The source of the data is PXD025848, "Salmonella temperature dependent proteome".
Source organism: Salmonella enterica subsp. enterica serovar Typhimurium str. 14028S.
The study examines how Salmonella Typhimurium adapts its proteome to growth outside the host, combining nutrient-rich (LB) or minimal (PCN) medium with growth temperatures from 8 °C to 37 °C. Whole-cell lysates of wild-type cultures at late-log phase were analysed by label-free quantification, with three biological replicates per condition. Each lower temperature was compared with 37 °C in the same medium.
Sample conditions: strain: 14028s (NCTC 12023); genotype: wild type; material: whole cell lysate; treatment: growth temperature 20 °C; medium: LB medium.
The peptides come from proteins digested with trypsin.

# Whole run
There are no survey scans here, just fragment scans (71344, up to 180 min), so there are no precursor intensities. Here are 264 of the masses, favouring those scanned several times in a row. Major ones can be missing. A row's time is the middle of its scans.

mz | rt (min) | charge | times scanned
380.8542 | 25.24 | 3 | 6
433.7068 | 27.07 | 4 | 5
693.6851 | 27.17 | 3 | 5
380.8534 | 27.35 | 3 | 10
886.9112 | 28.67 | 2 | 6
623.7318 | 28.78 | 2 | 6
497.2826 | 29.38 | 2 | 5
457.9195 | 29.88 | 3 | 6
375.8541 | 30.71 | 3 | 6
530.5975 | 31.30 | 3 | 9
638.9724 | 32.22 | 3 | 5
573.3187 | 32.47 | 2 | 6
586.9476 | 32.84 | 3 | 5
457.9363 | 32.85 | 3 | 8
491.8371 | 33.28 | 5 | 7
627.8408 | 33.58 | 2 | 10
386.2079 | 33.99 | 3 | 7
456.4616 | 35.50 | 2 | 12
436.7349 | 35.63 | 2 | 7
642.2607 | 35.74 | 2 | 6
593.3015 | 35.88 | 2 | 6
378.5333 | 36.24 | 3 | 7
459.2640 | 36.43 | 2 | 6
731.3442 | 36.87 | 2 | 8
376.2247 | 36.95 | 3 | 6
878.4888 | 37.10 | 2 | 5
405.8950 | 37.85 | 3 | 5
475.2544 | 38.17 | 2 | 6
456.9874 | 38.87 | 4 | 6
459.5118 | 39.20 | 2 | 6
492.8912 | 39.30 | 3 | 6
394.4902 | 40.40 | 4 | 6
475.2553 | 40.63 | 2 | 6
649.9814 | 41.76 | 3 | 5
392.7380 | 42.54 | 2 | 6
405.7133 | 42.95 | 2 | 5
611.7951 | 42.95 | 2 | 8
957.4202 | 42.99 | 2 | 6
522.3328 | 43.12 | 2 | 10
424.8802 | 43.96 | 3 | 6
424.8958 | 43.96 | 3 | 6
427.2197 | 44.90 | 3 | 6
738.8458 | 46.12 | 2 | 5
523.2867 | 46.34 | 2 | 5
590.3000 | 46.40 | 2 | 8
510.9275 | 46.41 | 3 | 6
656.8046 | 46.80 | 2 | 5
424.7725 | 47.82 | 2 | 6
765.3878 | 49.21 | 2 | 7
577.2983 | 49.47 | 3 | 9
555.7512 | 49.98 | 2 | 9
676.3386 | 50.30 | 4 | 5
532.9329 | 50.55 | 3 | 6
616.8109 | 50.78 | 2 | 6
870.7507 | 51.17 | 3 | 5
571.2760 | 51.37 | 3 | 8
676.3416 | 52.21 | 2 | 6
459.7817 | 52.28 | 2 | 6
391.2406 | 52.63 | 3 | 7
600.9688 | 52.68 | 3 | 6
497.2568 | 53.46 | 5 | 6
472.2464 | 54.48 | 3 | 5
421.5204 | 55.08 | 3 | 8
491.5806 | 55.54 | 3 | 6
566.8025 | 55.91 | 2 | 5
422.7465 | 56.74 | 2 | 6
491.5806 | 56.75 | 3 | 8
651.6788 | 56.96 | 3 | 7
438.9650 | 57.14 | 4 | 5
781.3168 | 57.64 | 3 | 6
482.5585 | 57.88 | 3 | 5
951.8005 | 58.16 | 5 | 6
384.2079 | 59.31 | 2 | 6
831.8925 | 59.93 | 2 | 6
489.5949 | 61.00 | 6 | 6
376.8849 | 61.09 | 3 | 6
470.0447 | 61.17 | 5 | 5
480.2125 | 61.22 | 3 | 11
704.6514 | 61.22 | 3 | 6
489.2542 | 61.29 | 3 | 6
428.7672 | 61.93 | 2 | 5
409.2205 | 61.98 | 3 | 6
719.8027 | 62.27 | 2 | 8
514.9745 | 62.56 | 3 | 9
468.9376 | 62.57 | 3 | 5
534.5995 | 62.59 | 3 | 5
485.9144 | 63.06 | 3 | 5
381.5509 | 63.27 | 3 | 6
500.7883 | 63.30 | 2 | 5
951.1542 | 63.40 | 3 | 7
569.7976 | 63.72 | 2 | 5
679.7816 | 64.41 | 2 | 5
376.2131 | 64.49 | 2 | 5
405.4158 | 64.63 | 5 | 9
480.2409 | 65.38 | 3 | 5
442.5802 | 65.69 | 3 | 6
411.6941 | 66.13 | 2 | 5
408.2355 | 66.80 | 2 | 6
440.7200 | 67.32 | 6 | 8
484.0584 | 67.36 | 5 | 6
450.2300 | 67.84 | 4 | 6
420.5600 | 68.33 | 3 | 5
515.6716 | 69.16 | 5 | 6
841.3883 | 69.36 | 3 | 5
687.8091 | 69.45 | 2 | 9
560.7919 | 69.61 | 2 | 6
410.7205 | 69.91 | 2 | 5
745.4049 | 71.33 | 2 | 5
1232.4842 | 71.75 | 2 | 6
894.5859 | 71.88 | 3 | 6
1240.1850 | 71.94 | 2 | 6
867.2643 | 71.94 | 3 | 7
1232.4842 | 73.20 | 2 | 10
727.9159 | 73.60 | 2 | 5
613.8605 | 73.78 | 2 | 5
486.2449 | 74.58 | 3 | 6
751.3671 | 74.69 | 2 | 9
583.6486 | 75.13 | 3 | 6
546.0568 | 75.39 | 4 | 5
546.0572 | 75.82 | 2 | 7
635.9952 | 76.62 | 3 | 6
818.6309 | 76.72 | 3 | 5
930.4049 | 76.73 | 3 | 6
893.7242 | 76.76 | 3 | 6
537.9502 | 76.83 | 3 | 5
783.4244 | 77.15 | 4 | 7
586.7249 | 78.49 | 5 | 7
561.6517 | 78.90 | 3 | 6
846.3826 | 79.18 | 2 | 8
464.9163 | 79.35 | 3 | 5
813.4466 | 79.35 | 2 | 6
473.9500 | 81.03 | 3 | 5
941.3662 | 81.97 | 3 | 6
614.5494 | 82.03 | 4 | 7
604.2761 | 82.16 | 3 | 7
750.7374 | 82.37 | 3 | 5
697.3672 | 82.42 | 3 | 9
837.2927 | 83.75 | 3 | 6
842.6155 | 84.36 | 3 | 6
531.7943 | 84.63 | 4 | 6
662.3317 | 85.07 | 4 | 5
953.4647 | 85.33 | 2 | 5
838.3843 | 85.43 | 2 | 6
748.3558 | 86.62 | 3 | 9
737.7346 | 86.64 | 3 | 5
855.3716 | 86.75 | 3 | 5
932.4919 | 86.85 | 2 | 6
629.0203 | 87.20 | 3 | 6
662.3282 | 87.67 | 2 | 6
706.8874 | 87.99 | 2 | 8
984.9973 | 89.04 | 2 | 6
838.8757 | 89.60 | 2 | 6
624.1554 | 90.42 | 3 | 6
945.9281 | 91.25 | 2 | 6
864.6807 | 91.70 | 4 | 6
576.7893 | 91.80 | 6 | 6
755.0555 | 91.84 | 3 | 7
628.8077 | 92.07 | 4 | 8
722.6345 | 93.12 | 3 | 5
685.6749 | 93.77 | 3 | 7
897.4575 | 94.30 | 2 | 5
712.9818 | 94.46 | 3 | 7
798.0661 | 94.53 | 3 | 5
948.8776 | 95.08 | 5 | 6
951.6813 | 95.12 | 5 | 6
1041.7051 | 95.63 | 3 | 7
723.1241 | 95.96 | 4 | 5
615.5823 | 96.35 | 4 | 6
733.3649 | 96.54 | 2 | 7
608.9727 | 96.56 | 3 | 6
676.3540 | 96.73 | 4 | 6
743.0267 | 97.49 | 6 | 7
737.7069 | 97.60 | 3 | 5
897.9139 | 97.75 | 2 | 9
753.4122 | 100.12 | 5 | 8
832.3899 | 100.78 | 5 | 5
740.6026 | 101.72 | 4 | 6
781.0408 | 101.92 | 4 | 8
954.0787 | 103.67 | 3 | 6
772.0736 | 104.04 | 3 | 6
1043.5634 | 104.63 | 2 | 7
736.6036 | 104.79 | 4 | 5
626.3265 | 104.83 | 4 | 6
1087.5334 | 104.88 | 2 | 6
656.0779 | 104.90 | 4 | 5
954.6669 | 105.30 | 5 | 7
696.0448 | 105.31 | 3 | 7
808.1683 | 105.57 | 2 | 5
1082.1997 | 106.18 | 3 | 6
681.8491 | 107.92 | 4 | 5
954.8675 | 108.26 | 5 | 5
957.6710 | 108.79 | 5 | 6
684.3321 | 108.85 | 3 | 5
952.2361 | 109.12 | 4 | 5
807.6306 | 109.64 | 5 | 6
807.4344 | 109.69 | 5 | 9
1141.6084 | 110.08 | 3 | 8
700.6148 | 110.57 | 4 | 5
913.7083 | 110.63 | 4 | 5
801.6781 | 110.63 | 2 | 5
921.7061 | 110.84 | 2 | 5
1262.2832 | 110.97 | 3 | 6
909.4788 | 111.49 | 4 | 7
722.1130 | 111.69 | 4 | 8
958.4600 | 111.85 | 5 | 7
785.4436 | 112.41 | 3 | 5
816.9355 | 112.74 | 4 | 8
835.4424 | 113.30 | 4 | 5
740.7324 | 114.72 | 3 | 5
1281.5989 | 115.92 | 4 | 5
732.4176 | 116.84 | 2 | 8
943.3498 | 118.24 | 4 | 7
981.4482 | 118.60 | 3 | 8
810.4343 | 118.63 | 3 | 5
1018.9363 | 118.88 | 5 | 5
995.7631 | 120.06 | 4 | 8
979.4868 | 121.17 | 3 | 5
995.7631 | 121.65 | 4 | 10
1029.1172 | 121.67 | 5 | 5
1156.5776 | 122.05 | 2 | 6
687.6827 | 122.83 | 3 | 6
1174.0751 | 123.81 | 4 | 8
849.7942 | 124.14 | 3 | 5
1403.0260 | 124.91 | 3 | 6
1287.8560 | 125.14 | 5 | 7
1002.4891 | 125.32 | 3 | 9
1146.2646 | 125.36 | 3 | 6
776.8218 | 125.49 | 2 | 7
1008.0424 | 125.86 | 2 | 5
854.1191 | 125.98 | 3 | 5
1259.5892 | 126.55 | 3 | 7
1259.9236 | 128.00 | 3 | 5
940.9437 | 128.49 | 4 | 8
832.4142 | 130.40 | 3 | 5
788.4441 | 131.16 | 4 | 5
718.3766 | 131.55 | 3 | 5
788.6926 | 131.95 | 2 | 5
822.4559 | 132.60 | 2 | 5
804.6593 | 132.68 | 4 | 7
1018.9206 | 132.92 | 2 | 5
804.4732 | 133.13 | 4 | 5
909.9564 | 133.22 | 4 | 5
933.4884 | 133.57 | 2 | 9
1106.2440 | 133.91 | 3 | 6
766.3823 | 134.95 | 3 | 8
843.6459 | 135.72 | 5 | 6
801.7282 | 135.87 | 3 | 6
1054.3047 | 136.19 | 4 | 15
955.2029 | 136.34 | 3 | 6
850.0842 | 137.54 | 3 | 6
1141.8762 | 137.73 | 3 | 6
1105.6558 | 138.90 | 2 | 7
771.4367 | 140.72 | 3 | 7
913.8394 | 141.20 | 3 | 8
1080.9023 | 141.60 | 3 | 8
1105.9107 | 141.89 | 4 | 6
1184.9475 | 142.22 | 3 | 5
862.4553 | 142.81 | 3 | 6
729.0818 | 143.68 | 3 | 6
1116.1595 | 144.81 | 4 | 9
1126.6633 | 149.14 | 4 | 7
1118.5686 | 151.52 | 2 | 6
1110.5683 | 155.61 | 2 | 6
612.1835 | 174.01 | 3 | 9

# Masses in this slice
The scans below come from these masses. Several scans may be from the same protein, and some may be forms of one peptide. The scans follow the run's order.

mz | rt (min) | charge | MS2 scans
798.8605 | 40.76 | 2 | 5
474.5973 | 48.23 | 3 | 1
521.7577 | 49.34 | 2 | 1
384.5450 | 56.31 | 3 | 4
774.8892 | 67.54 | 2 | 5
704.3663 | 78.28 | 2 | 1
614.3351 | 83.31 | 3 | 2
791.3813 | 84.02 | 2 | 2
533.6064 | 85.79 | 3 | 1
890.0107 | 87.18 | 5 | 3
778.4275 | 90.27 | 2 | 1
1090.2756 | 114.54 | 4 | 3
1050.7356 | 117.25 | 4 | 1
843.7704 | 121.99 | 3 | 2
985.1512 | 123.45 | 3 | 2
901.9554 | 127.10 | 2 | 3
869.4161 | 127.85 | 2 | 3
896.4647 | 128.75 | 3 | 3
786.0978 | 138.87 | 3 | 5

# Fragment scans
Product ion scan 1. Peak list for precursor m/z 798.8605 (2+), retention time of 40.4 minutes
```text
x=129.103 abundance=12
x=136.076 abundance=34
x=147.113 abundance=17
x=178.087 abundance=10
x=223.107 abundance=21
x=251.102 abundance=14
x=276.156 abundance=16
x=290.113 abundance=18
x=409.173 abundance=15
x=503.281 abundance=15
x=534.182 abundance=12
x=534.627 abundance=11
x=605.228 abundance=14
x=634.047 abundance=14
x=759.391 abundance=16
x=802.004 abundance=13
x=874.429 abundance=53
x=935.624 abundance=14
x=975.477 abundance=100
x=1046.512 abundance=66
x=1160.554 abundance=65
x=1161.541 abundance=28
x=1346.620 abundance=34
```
Ranked matches:
1. YSGENATDQQNLEK (prob. 99%)
Peak identities: 975.477: y(8); 1046.512: y(9); 1160.554: y(10); 874.429: y(7); 1346.620: y(12); 136.076: imm Y; 223.107: a(2); 290.113: b(3)-H2O; 147.113: y(1); 759.391: y(6); 276.156: y(2); 503.281: y(4); 251.102: b(2); 605.228: b(6)-NH3; 129.103: y(1)-H2O; 534.182: b(5)-NH3

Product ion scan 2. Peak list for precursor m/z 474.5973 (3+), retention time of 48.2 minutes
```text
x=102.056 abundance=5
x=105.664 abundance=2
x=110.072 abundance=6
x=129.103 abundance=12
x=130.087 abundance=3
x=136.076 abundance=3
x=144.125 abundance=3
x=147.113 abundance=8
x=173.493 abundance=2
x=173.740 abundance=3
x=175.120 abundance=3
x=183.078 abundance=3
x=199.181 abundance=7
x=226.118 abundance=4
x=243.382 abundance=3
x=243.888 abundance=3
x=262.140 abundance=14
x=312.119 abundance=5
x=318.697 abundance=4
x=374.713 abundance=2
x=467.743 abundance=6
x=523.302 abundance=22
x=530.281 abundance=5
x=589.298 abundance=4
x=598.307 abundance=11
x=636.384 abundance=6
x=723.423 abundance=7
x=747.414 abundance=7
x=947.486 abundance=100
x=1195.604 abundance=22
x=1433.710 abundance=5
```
Ranked matches:
1. LLHTLRDVPDDK (prob. 90%)
Peak identities: 1195.604: y(10); 262.140: y(2); 129.103: y(1)-H2O; 598.307: y(10)++; 147.113: y(1); 199.181: a(2); 110.072: imm H; 589.298: y(10)-H2O++; 130.087: y(1)-NH3

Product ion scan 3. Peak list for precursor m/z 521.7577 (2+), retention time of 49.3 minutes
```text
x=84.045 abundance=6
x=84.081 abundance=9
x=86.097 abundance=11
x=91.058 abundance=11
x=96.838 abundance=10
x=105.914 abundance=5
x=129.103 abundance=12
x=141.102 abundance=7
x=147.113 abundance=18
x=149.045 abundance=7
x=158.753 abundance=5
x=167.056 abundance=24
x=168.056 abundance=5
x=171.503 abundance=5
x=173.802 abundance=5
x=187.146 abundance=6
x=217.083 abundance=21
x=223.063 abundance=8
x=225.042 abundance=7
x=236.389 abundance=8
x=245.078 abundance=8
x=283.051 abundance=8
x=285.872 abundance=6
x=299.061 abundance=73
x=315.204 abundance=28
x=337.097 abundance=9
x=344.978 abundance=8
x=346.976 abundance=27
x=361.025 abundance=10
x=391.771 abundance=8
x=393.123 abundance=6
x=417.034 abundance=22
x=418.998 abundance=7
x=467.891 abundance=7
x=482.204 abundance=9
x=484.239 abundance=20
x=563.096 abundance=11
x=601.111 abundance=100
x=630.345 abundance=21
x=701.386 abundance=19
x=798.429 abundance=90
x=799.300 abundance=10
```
Ranked matches:
1. DEPASLDPAK (prob. 99%)
Peak identities: 315.204: y(3); 217.083: a(2); 630.345: y(6); 484.239: int. PASLD; 701.386: y(7); 147.113: y(1); 129.103: y(1)-H2O; 86.097: imm L/I; 84.081: imm K-NH3; 245.078: b(2); 84.045: imm E-H2O

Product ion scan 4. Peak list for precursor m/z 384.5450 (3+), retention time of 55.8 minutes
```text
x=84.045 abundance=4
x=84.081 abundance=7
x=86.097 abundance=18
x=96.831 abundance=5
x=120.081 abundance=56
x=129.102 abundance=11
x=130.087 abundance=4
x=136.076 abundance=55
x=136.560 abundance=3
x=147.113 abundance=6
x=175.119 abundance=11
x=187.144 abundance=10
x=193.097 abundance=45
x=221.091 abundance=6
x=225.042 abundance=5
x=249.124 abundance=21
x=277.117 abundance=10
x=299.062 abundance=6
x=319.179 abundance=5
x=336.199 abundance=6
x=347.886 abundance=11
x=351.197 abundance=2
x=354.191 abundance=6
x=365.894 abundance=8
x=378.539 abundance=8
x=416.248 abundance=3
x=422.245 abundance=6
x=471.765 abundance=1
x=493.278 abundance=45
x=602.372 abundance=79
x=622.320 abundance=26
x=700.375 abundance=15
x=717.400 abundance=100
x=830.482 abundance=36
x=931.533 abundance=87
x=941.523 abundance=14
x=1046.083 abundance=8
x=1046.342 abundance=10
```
Ranked matches:
1. GYTLN[Deamidated]GRTIR (prob. 98%)
Peak identities: 717.400: y(6); 931.533: y(8); 602.372: y(5); 136.076: imm Y; 193.097: a(2); 830.482: y(7); 86.097: imm L/I; 700.375: y(6)-NH3; 175.119: y(1); 378.539: parent-H2O+++; 221.091: b(2)

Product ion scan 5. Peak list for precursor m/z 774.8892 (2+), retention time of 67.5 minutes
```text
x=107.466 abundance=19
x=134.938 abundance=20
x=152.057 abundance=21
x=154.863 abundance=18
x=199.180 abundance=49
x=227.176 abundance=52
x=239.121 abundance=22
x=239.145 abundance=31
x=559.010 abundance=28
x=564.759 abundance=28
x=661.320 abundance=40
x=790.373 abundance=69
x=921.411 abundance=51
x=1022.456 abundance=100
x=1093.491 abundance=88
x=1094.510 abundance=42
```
Ranked matches:
1. ILTQATMENTAEAR (prob. 90%)
Peak identities: 1022.456: y(9); 1093.491: y(10); 790.373: y(7); 227.176: b(2); 921.411: y(8); 199.180: a(2); 661.320: y(6)

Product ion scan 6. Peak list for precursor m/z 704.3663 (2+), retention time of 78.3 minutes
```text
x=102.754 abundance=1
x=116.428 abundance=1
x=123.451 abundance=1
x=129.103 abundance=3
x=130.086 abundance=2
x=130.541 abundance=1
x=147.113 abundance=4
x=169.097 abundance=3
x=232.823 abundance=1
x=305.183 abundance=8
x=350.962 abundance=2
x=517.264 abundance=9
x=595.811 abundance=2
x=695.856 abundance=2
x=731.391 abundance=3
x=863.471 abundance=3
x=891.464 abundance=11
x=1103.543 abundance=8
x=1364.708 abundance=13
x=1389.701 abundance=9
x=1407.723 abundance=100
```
Ranked matches: not identified

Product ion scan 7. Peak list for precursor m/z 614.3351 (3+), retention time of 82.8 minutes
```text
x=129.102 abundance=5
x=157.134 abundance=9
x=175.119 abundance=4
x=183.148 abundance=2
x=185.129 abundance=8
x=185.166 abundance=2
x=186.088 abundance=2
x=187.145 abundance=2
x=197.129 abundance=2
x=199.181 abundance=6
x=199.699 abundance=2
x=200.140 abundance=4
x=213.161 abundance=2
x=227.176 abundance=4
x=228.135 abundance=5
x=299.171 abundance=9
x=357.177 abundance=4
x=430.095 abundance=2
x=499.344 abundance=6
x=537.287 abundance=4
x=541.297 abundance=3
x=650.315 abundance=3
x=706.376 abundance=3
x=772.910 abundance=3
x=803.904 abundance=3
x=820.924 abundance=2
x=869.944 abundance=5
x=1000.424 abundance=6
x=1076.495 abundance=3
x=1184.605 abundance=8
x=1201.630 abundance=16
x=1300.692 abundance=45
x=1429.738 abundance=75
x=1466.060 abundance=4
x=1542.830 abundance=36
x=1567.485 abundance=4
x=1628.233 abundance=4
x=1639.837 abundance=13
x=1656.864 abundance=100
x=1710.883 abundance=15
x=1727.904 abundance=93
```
Ranked matches:
1. IANLEVQLAEAQTRER (prob. 99%)
Peak identities: 1656.864: y(14); 1727.904: y(15); 1429.738: y(12); 1300.692: y(11); 1542.830: y(13); 1201.630: y(10); 1710.883: y(15)-NH3; 1639.837: y(14)-NH3; 157.134: a(2); 299.171: b(3); 1184.605: y(10)-NH3; 185.129: b(2); 228.135: int. NL; 175.119: y(1); 357.177: int. NLE; 200.140: int. NL-CO; 537.287: y(9)++; 541.297: b(5); 186.088: int. AN

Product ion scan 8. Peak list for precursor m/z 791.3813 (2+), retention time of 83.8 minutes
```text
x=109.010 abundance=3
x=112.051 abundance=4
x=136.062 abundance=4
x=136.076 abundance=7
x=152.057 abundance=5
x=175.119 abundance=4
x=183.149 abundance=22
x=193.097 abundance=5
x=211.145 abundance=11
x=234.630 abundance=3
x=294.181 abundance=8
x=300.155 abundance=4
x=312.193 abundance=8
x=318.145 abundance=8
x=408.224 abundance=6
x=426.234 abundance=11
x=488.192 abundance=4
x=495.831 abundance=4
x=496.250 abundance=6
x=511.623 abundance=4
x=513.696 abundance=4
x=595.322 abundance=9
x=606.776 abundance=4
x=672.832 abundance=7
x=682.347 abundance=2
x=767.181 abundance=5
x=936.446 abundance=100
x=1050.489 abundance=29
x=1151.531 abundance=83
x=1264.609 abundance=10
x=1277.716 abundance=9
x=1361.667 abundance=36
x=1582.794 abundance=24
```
Ranked matches:
1. GYPITNPEDVAYSR (prob. 99%)
Peak identities: 936.446: y(8); 1151.531: y(10); 1361.667: y(12); 1050.489: y(9); 183.149: int. PI-CO; 426.234: int. PITN; 211.145: int. PI; 1264.609: y(11); 595.322: y(5); 294.181: int. PIT-H2O; 318.145: b(3); 312.193: int. PIT; 136.076: imm Y; 672.832: y(12)-NH3++; 496.250: y(4); 193.097: a(2); 175.119: y(1)

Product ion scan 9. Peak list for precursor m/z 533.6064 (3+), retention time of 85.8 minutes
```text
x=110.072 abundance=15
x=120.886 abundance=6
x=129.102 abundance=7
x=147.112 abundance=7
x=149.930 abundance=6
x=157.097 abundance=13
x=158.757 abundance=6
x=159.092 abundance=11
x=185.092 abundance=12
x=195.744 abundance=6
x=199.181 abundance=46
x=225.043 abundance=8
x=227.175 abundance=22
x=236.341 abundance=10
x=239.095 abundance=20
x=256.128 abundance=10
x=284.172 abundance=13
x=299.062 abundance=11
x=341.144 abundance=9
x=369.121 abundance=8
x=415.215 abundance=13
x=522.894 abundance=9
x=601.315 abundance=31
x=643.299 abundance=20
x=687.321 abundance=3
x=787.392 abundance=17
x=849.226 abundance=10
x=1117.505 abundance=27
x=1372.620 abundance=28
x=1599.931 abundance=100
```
Ranked matches:
1. LLSPAGDSAWSVMHK (prob. 99%)
Peak identities: 199.181: a(2); 601.315: y(5); 1372.620: y(13); 1117.505: y(10); 227.175: b(2); 643.299: y(12)++; 787.392: y(6); 110.072: imm H; 157.097: int. SP-CO; 284.172: y(2); 415.215: y(3); 185.092: int. SP; 159.092: imm W; 256.128: int. SPA; 341.144: int. PAGD; 129.102: y(1)-H2O; 147.112: y(1)

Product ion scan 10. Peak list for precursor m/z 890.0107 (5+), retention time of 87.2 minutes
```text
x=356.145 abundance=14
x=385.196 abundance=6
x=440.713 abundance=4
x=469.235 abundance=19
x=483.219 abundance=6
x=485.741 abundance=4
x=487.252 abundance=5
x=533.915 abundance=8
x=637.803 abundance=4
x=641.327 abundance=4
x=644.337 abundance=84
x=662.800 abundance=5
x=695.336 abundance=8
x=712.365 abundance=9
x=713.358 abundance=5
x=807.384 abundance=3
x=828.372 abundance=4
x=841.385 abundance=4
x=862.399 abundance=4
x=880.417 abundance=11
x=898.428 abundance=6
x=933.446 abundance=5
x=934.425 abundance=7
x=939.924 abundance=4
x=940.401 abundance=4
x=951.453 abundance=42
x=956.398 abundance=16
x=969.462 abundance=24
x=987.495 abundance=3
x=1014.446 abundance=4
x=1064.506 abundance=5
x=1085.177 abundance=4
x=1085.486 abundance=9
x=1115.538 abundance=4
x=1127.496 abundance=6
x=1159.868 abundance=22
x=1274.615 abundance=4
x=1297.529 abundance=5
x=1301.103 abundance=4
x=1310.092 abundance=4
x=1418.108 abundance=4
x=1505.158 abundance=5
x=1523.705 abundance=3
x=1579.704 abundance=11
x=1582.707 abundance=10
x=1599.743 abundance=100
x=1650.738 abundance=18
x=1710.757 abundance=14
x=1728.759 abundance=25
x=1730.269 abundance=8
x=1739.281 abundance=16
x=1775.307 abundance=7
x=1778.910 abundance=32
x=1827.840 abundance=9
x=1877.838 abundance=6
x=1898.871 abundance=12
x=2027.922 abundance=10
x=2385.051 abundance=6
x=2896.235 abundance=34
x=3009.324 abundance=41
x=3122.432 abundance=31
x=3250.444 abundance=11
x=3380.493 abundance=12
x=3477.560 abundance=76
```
Ranked matches:
1. EQKTPEGQAPEEIIMDQHEEVEAVEPNDSAEQVDPRDEK (prob. 90%)
Peak identities: 1599.743: y(14); 644.337: y(5); 3477.560: y(30); 951.453: b(9)-H2O; 3009.324: y(26); 2896.235: y(25); 3122.432: y(27); 1728.759: y(15); 969.462: b(9); 1159.868: y(30)+++; 469.235: b(4)-H2O; 1739.281: y(30)++; 356.145: int. PEE; 1710.757: y(15)-H2O; 1898.871: y(17); 3380.493: y(29); 880.417: b(8)-H2O; 2027.922: y(18); 1582.707: y(14)-NH3; 1827.840: y(16); 695.336: b(6)-H2O; 1730.269: y(30)-H2O++; 533.915: y(14)+++; 2385.051: y(21); 483.219: int. PEGQA; 1127.496: y(29)+++; 898.428: b(8); 713.358: b(6); 487.252: b(4); 1505.158: y(26)++; 662.800: b(12)++; 1301.103: b(23)-H2O++; 1115.538: y(9); 1310.092: b(23)++; 440.713: b(8)-H2O++; 1014.446: y(18)++; 841.385: y(22)+++

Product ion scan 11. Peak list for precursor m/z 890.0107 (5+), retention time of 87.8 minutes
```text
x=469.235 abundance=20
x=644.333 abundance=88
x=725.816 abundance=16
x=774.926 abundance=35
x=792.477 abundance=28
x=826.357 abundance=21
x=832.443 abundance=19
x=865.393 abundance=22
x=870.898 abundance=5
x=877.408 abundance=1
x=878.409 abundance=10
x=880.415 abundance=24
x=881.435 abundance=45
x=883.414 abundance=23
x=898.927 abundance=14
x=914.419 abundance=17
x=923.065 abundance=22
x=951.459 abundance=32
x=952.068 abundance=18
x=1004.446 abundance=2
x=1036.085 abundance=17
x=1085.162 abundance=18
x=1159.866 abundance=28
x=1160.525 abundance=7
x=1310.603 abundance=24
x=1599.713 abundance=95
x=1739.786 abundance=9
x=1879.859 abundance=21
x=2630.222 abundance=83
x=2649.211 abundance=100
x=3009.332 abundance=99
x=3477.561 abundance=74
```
Same precursor as scan 10. Recurring here: that scan's y(5), y(14), y(26), y(30) and y(30)+++.
Ranked matches:
1. EQKTPEGQAPEEIIMDQHEEVEAVEPNDSAEQVDPRDEK (prob. 60%)
2. something else (prob. 40%)
Peak identities: 3009.332: y(26); 1599.713: y(14); 644.333: y(5); 3477.561: y(30); 951.459: b(9)-H2O; 1159.866: y(30)+++; 880.415: b(8)-H2O; 469.235: b(4)-H2O; 914.419: y(16)++; 898.927: b(16)++; 1160.525: b(20)++

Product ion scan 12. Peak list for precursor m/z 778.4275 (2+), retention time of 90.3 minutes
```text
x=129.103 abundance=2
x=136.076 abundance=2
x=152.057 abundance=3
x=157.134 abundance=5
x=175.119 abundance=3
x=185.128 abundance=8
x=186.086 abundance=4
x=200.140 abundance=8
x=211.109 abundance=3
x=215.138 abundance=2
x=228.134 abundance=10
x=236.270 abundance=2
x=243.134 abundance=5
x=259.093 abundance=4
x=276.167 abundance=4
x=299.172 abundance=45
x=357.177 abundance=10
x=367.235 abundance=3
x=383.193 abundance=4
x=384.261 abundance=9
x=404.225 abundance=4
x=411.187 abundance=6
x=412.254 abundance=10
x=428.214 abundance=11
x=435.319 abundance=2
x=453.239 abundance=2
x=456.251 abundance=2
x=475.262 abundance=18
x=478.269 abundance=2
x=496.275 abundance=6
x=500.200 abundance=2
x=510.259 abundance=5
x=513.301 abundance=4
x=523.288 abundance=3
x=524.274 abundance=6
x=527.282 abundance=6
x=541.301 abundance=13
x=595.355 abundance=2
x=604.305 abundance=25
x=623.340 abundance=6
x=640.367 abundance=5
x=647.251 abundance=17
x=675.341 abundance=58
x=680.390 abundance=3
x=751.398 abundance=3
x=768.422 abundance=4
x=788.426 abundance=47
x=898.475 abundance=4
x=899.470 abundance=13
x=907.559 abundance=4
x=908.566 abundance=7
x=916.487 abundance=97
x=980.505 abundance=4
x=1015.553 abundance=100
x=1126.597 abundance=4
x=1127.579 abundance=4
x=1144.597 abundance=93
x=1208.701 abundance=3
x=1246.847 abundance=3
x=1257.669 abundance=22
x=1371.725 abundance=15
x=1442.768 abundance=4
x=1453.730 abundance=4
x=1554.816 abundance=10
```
Compared with scan 7, this peptide measures about 285.14 Da lighter. Shared peaks include scan 7's b(2), b(3), b(5) and y(1). Shifted by that mass: that scan's y(10) to 916.487 (y(8) here), y(11) to 1015.553 (y(9) here), y(12) to 1144.597 (y(10) here), y(13) to 1257.669 (y(11) here), y(14) to 1371.725 (y(12) here).
Ranked matches:
1. IANLEVQLAEAQTR (prob. 99%)
Peak identities: 1015.553: y(9); 916.487: y(8); 1144.597: y(10); 675.341: y(6); 788.426: y(7); 299.172: b(3); 604.305: y(5); 1257.669: y(11); 475.262: y(4); 1371.725: y(12); 541.301: b(5); 428.214: int. ANLE; 412.254: b(4); 228.134: int. NL; 357.177: int. NLE; 384.261: a(4); 200.140: int. NL-CO; 185.128: b(2); 623.340: b(6)-NH3; 524.274: b(5)-NH3; 157.134: a(2); 640.367: b(6); 243.134: int. LE; 768.422: b(7); 1442.768: y(13); 898.475: y(8)-H2O; 1127.579: y(10)-NH3; 404.225: y(3); 186.086: int. AN; 513.301: a(5); 276.167: y(2); 751.398: b(7)-NH3; 175.119: y(1); 523.288: b(5)-H2O; 215.138: int. LE-CO

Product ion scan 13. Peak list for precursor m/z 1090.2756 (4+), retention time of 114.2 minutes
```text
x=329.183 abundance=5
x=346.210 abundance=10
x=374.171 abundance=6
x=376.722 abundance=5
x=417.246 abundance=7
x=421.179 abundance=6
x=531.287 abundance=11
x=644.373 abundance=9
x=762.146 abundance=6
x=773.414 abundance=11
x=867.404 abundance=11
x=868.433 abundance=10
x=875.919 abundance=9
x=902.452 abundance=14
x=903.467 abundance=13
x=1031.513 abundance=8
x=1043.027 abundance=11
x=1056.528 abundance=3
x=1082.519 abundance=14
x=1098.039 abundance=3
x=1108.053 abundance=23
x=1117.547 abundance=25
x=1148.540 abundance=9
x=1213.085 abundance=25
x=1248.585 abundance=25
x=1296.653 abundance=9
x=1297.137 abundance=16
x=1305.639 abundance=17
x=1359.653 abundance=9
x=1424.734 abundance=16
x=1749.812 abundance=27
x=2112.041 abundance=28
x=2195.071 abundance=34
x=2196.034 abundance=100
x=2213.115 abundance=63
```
Ranked matches:
1. VLGTGEKPAWHFTPDVTAGFTPDPSPFEQMSQEELNAQAK (prob. 90%)
Peak identities: 2213.115: b(21); 2195.071: b(21)-H2O; 2112.041: b(20); 1749.812: y(15); 1248.585: y(11); 1117.547: y(10); 1213.085: b(23)++; 1424.734: b(13); 902.452: y(8); 531.287: y(5); 773.414: y(7); 346.210: y(3); 868.433: b(16)++; 644.373: y(6); 417.246: y(4); 374.171: int. PFE; 329.183: y(3)-NH3; 1098.039: b(21)-H2O++; 1056.528: b(20)++

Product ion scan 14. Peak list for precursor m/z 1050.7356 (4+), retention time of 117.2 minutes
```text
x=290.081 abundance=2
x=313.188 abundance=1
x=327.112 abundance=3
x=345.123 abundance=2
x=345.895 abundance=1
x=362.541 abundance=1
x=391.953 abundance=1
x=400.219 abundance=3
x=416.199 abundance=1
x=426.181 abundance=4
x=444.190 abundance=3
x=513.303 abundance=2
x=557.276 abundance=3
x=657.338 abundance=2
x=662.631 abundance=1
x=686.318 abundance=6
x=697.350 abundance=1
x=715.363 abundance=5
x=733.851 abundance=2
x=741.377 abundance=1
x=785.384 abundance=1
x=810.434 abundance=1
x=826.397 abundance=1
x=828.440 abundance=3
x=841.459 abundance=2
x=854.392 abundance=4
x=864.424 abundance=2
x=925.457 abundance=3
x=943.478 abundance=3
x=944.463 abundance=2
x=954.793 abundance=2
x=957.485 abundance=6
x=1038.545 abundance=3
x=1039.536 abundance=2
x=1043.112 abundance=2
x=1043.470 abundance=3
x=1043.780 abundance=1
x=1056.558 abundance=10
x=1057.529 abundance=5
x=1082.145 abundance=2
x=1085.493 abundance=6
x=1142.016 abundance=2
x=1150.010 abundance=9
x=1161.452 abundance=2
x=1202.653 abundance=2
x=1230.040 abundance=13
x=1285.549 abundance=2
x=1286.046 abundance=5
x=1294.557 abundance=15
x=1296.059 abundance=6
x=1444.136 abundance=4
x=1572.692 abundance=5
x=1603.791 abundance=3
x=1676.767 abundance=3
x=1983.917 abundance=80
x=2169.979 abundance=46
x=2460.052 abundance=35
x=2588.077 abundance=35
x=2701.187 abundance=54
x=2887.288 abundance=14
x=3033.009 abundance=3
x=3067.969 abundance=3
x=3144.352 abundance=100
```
Ranked matches:
1. LSQALSDIEVPC[Carbamidomethyl]SVLEC[Carbamidomethyl]EGEPC[Carbamidomethyl]LFVNRQDEFAATC[Carbamidomethyl]R (prob. 90%)
Peak identities: 3144.352: y(26); 1983.917: y(16); 2701.187: y(22); 2169.979: y(18); 2588.077: y(21); 1294.557: y(21)++; 2887.288: y(24); 1230.040: y(20)++; 1056.558: b(10); 1150.010: y(19)++; 957.485: b(9); 1085.493: y(18)++; 686.318: int. PC[Carbamidomethyl]SVLE; 1286.046: y(21)-NH3++; 715.363: b(7); 1572.692: y(26)++; 854.392: y(7); 1444.136: y(24)++; 444.190: int. VPC[Carbamidomethyl]S; 828.440: b(8); 400.219: b(4); 557.276: int. PC[Carbamidomethyl]SVL; 327.112: int. PC[Carbamidomethyl]S-H2O; 1038.545: b(10)-H2O; 1039.536: b(10)-NH3; 345.123: int. PC[Carbamidomethyl]S; 513.303: b(5); 1285.549: y(21)-H2O++; 733.851: y(12)++; 290.081: int. EC[Carbamidomethyl]; 697.350: b(7)-H2O; 810.434: b(8)-H2O; 313.188: int. QAL

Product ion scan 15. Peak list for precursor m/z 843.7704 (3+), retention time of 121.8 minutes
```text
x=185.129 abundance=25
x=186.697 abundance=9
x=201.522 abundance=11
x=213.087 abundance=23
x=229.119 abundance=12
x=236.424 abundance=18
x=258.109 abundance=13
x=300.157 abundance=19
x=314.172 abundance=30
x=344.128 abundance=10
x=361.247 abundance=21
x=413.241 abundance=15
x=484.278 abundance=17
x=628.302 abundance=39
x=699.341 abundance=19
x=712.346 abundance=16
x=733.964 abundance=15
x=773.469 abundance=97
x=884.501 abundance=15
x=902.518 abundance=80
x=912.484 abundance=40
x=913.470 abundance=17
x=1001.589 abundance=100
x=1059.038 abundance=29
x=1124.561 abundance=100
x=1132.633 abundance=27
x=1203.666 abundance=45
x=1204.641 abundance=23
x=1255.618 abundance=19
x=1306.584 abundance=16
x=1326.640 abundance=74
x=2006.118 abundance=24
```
Ranked matches:
1. ALEVADKANPDMAAMVEGIELTLK (prob. 99%)
Peak identities: 1001.589: y(9); 1124.561: b(11); 902.518: y(8); 1326.640: b(13); 1203.666: y(11); 912.484: b(9); 628.302: b(12)++; 314.172: b(3); 1059.038: y(20)++; 1132.633: y(10); 185.129: b(2); 213.087: int. PD; 361.247: y(3); 699.341: b(14)++; 300.157: int. EVA; 484.278: b(5); 413.241: b(4); 229.119: int. EV; 344.128: int. PDM

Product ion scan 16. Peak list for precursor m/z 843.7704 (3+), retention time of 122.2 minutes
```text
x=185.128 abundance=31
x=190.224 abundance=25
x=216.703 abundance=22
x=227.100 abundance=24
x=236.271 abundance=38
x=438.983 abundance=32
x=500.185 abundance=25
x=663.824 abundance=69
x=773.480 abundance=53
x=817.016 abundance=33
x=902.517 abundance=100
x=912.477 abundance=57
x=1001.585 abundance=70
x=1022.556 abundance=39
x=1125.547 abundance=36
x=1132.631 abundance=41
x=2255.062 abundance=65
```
The same precursor as scan 15 and at about the same time. Recurring here: scan 15's b(2), b(9), y(8), y(9) and y(10).
Ranked matches:
1. ALEVADKANPDMAAMVEGIELTLK (prob. 90%)
Peak identities: 902.517: y(8); 1001.585: y(9); 663.824: b(13)++; 912.477: b(9); 773.480: y(7); 1132.631: y(10); 185.128: b(2)

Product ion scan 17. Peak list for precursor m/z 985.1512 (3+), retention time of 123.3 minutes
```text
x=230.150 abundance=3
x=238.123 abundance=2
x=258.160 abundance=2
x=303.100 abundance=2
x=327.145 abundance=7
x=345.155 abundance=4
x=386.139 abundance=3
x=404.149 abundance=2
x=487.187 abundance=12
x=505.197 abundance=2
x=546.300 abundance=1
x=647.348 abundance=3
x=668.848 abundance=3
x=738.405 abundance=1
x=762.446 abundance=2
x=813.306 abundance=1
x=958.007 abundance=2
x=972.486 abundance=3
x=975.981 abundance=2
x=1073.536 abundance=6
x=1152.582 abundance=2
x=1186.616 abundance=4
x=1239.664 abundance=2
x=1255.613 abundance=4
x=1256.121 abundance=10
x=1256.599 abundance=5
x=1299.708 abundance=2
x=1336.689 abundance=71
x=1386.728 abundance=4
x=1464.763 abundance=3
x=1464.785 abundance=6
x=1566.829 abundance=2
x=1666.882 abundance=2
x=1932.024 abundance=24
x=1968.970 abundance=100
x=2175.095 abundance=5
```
Ranked matches:
1. ASWVGDYNEPSTFLSLLTSTHTGNISR (prob. 90%)
Peak identities: 1932.024: y(18); 1256.121: y(23)++ 13C; 327.145: b(3)-H2O; 1073.536: y(10); 2175.095: y(20); 1255.613: y(23)++; 1186.616: y(11); 345.155: b(3); 1386.728: y(13); 647.348: y(6); 972.486: y(9); 1299.708: y(12); 958.007: y(18)-NH3++; 546.300: y(5)

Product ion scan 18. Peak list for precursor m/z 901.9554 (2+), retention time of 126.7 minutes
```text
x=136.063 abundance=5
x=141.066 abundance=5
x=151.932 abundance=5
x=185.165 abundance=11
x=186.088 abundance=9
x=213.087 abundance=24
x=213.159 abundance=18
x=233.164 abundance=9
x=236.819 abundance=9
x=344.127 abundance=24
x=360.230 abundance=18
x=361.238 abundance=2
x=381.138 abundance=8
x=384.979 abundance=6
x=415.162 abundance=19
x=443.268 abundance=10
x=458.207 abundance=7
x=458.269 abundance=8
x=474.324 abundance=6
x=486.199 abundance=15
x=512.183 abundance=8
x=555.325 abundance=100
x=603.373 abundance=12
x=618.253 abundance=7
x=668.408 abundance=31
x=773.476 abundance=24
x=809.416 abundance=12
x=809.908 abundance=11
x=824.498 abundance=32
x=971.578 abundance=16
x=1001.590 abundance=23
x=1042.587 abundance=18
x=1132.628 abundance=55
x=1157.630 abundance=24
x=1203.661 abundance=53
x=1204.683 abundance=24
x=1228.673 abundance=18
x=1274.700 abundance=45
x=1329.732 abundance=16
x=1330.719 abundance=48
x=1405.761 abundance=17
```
Against scan 15, the neutral mass is about 726.39 Da lighter. Shared peaks include scan 15's y(3), y(9), y(10) and y(11). Moved by the same mass: scan 15's b(9) to 186.088 (b(2) here).
Ranked matches:
1. ANPDMAAMVEGIELTLK (prob. 99%)
Peak identities: 1132.628: y(10); 1203.661: y(11); 1274.700: y(12); 773.476: y(7); 344.127: int. PDM; 1001.590: y(9); 415.162: int. PDMA; 1405.761: y(13); 486.199: int. PDMAA; 809.416: y(15)++; 603.373: y(5); 186.088: b(2); 381.138: b(4)-NH3; 512.183: b(5)-NH3; 474.324: y(4); 361.238: y(3)
Likely interfering peptide: VIFLTADAFGVLPPVSR, 2+, precursor 901.52. Ions: 213.159: b(2); 360.230: b(3); 458.269: y(4); 555.325: y(5); 668.408: y(6); 824.498: y(8); 1157.630: y(11); 1228.673: y(12)

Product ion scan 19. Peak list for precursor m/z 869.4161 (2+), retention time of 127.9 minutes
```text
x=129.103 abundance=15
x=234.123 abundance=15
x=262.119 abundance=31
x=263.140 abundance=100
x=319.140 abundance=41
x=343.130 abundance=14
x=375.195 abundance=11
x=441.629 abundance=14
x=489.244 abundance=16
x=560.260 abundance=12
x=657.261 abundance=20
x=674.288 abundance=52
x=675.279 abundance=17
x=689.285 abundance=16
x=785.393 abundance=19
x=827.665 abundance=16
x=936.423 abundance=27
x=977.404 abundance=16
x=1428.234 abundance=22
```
Ranked matches:
1. NFGVAIAEPFSNNNPF (prob. 90%)
Peak identities: 263.140: y(2); 674.288: y(6)-H2O; 319.140: b(3); 262.119: b(2); 936.423: y(8); 675.279: y(6)-NH3; 489.244: b(5); 234.123: a(2)

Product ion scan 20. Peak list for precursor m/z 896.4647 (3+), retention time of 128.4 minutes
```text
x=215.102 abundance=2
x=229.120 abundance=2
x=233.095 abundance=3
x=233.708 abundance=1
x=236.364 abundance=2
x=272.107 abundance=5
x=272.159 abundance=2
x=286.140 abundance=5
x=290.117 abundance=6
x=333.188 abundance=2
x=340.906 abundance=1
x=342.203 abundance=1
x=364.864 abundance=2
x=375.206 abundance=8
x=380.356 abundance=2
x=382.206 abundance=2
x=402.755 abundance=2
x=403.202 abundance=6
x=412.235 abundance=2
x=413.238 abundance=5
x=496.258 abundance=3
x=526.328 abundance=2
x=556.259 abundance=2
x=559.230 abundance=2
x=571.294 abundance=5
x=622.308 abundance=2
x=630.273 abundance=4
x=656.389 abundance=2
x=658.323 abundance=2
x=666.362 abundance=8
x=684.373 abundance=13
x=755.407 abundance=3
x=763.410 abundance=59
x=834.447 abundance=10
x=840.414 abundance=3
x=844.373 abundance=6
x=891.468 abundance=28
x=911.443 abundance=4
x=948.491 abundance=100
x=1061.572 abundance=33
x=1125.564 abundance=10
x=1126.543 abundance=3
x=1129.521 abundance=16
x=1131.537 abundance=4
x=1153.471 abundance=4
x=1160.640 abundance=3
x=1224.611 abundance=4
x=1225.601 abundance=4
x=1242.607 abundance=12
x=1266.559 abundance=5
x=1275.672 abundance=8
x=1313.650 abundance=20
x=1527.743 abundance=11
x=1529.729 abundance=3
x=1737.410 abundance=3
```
Ranked matches:
1. MTGLPAIADDSGLAVDVLGGAPGIYSAR (prob. 99%)
Peak identities: 948.491: y(10); 763.410: y(7); 1061.572: y(11); 891.468: y(9); 1313.650: b(14); 1129.521: b(12); 684.373: b(7); 1242.607: b(13); 1527.743: b(16); 834.447: y(8); 375.206: a(4); 1275.672: y(13); 666.362: y(6); 403.202: b(4); 290.117: b(3); 272.107: b(3)-H2O; 286.140: int. AVD; 571.294: b(6); 1224.611: b(13)-H2O; 496.258: y(4); 755.407: b(8); 1160.640: y(12); 233.095: b(2); 333.188: y(3); 382.206: y(7)++; 215.102: int. VD; 272.159: int. TGL

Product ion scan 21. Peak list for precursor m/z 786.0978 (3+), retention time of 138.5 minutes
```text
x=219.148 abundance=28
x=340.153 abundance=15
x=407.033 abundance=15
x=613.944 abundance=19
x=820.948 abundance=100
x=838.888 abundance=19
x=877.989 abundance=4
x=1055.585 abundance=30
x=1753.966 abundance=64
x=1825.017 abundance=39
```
Ranked matches:
1. FVNELLPVIDSLDRALEVADK (prob. 60%)
2. something else (prob. 40%)
Peak identities: 820.948: y(15)++; 1753.966: y(16); 1055.585: y(19)++; 219.148: a(2)

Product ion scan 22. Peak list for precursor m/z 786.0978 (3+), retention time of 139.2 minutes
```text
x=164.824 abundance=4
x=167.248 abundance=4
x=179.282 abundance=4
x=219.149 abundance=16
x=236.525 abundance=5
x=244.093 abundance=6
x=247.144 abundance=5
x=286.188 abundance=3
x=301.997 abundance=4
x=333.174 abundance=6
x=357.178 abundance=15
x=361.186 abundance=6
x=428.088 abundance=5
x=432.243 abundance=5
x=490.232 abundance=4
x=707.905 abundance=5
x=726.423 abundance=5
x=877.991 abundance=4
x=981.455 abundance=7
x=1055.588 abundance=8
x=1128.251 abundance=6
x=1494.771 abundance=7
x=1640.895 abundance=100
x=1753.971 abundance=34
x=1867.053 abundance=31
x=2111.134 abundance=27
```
Ranked matches:
1. FVNELLPVIDSLDRALEVADK (prob. 90%)
Peak identities: 1640.895: y(15); 1753.971: y(16); 1867.053: y(17); 219.149: a(2); 357.178: int. NEL; 1055.588: y(19)++; 244.093: int. NE; 333.174: y(3); 361.186: b(3); 432.243: y(4); 247.144: b(2); 490.232: b(4)

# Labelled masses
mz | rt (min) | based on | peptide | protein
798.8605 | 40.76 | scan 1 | YSGENATDQQNLEK | rdgB
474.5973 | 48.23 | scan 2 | LLHTLRDVPDDK | rdgB
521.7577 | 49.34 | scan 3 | DEPASLDPAK | mppA
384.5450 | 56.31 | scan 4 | GYTLN[Deamidated]GRTIR | grpE
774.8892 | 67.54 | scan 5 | ILTQATMENTAEAR | mppA
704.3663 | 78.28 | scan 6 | unknown | -
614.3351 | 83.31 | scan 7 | IANLEVQLAEAQTRER | grpE
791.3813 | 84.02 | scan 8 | GYPITNPEDVAYSR | mppA
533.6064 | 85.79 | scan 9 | LLSPAGDSAWSVMHK | yejG
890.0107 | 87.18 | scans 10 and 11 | EQKTPEGQAPEEIIMDQHEEVEAVEPNDSAEQVDPRDEK | grpE
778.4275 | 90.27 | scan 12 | IANLEVQLAEAQTR | grpE
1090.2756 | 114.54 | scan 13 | VLGTGEKPAWHFTPDVTAGFTPDPSPFEQMSQEELNAQAK | mppA
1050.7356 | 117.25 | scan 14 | LSQALSDIEVPC[Carbamidomethyl]SVLEC[Carbamidomethyl]EGEPC[Carbamidomethyl]LFVNRQDEFAATC[Carbamidomethyl]R | yejG
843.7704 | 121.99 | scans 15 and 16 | ALEVADKANPDMAAMVEGIELTLK | grpE
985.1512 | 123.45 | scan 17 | ASWVGDYNEPSTFLSLLTSTHTGNISR | mppA
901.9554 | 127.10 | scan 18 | ANPDMAAMVEGIELTLK | grpE
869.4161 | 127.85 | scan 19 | NFGVAIAEPFSNNNPF | yejG
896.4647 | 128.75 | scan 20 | MTGLPAIADDSGLAVDVLGGAPGIYSAR | rdgB
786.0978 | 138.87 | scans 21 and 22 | FVNELLPVIDSLDRALEVADK | grpE

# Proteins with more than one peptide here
- Scans 1, 2 and 20: 3 peptides of dITP/XTP pyrophosphatase (rdgB, Q8ZM45). These scans cover residues 60-113 of its 197 residues.
- Scans 3, 5, 8, 13 and 17: 5 peptides of Periplasmic murein tripeptide transport protein (mppA, A0A0F6B1V8). These scans cover residues 43-52, 326-365, 434-460, 469-482 and 517-530 of its 537 residues.
- Scans 4, 7, 10, 12, 15, 16, 18 and 22: 7 peptides of Protein GrpE (grpE, Q7CPZ4). These scans cover residues 5-59, 91-128 and 177-186 of its 196 residues. Scans 11 and 21 may belong here too.
- Scans 9, 14 and 19: 3 peptides of Uncharacterized protein (yejG, A0A0F6B3U6). These scans cover residues 46-96 and 99-114 of its 114 residues.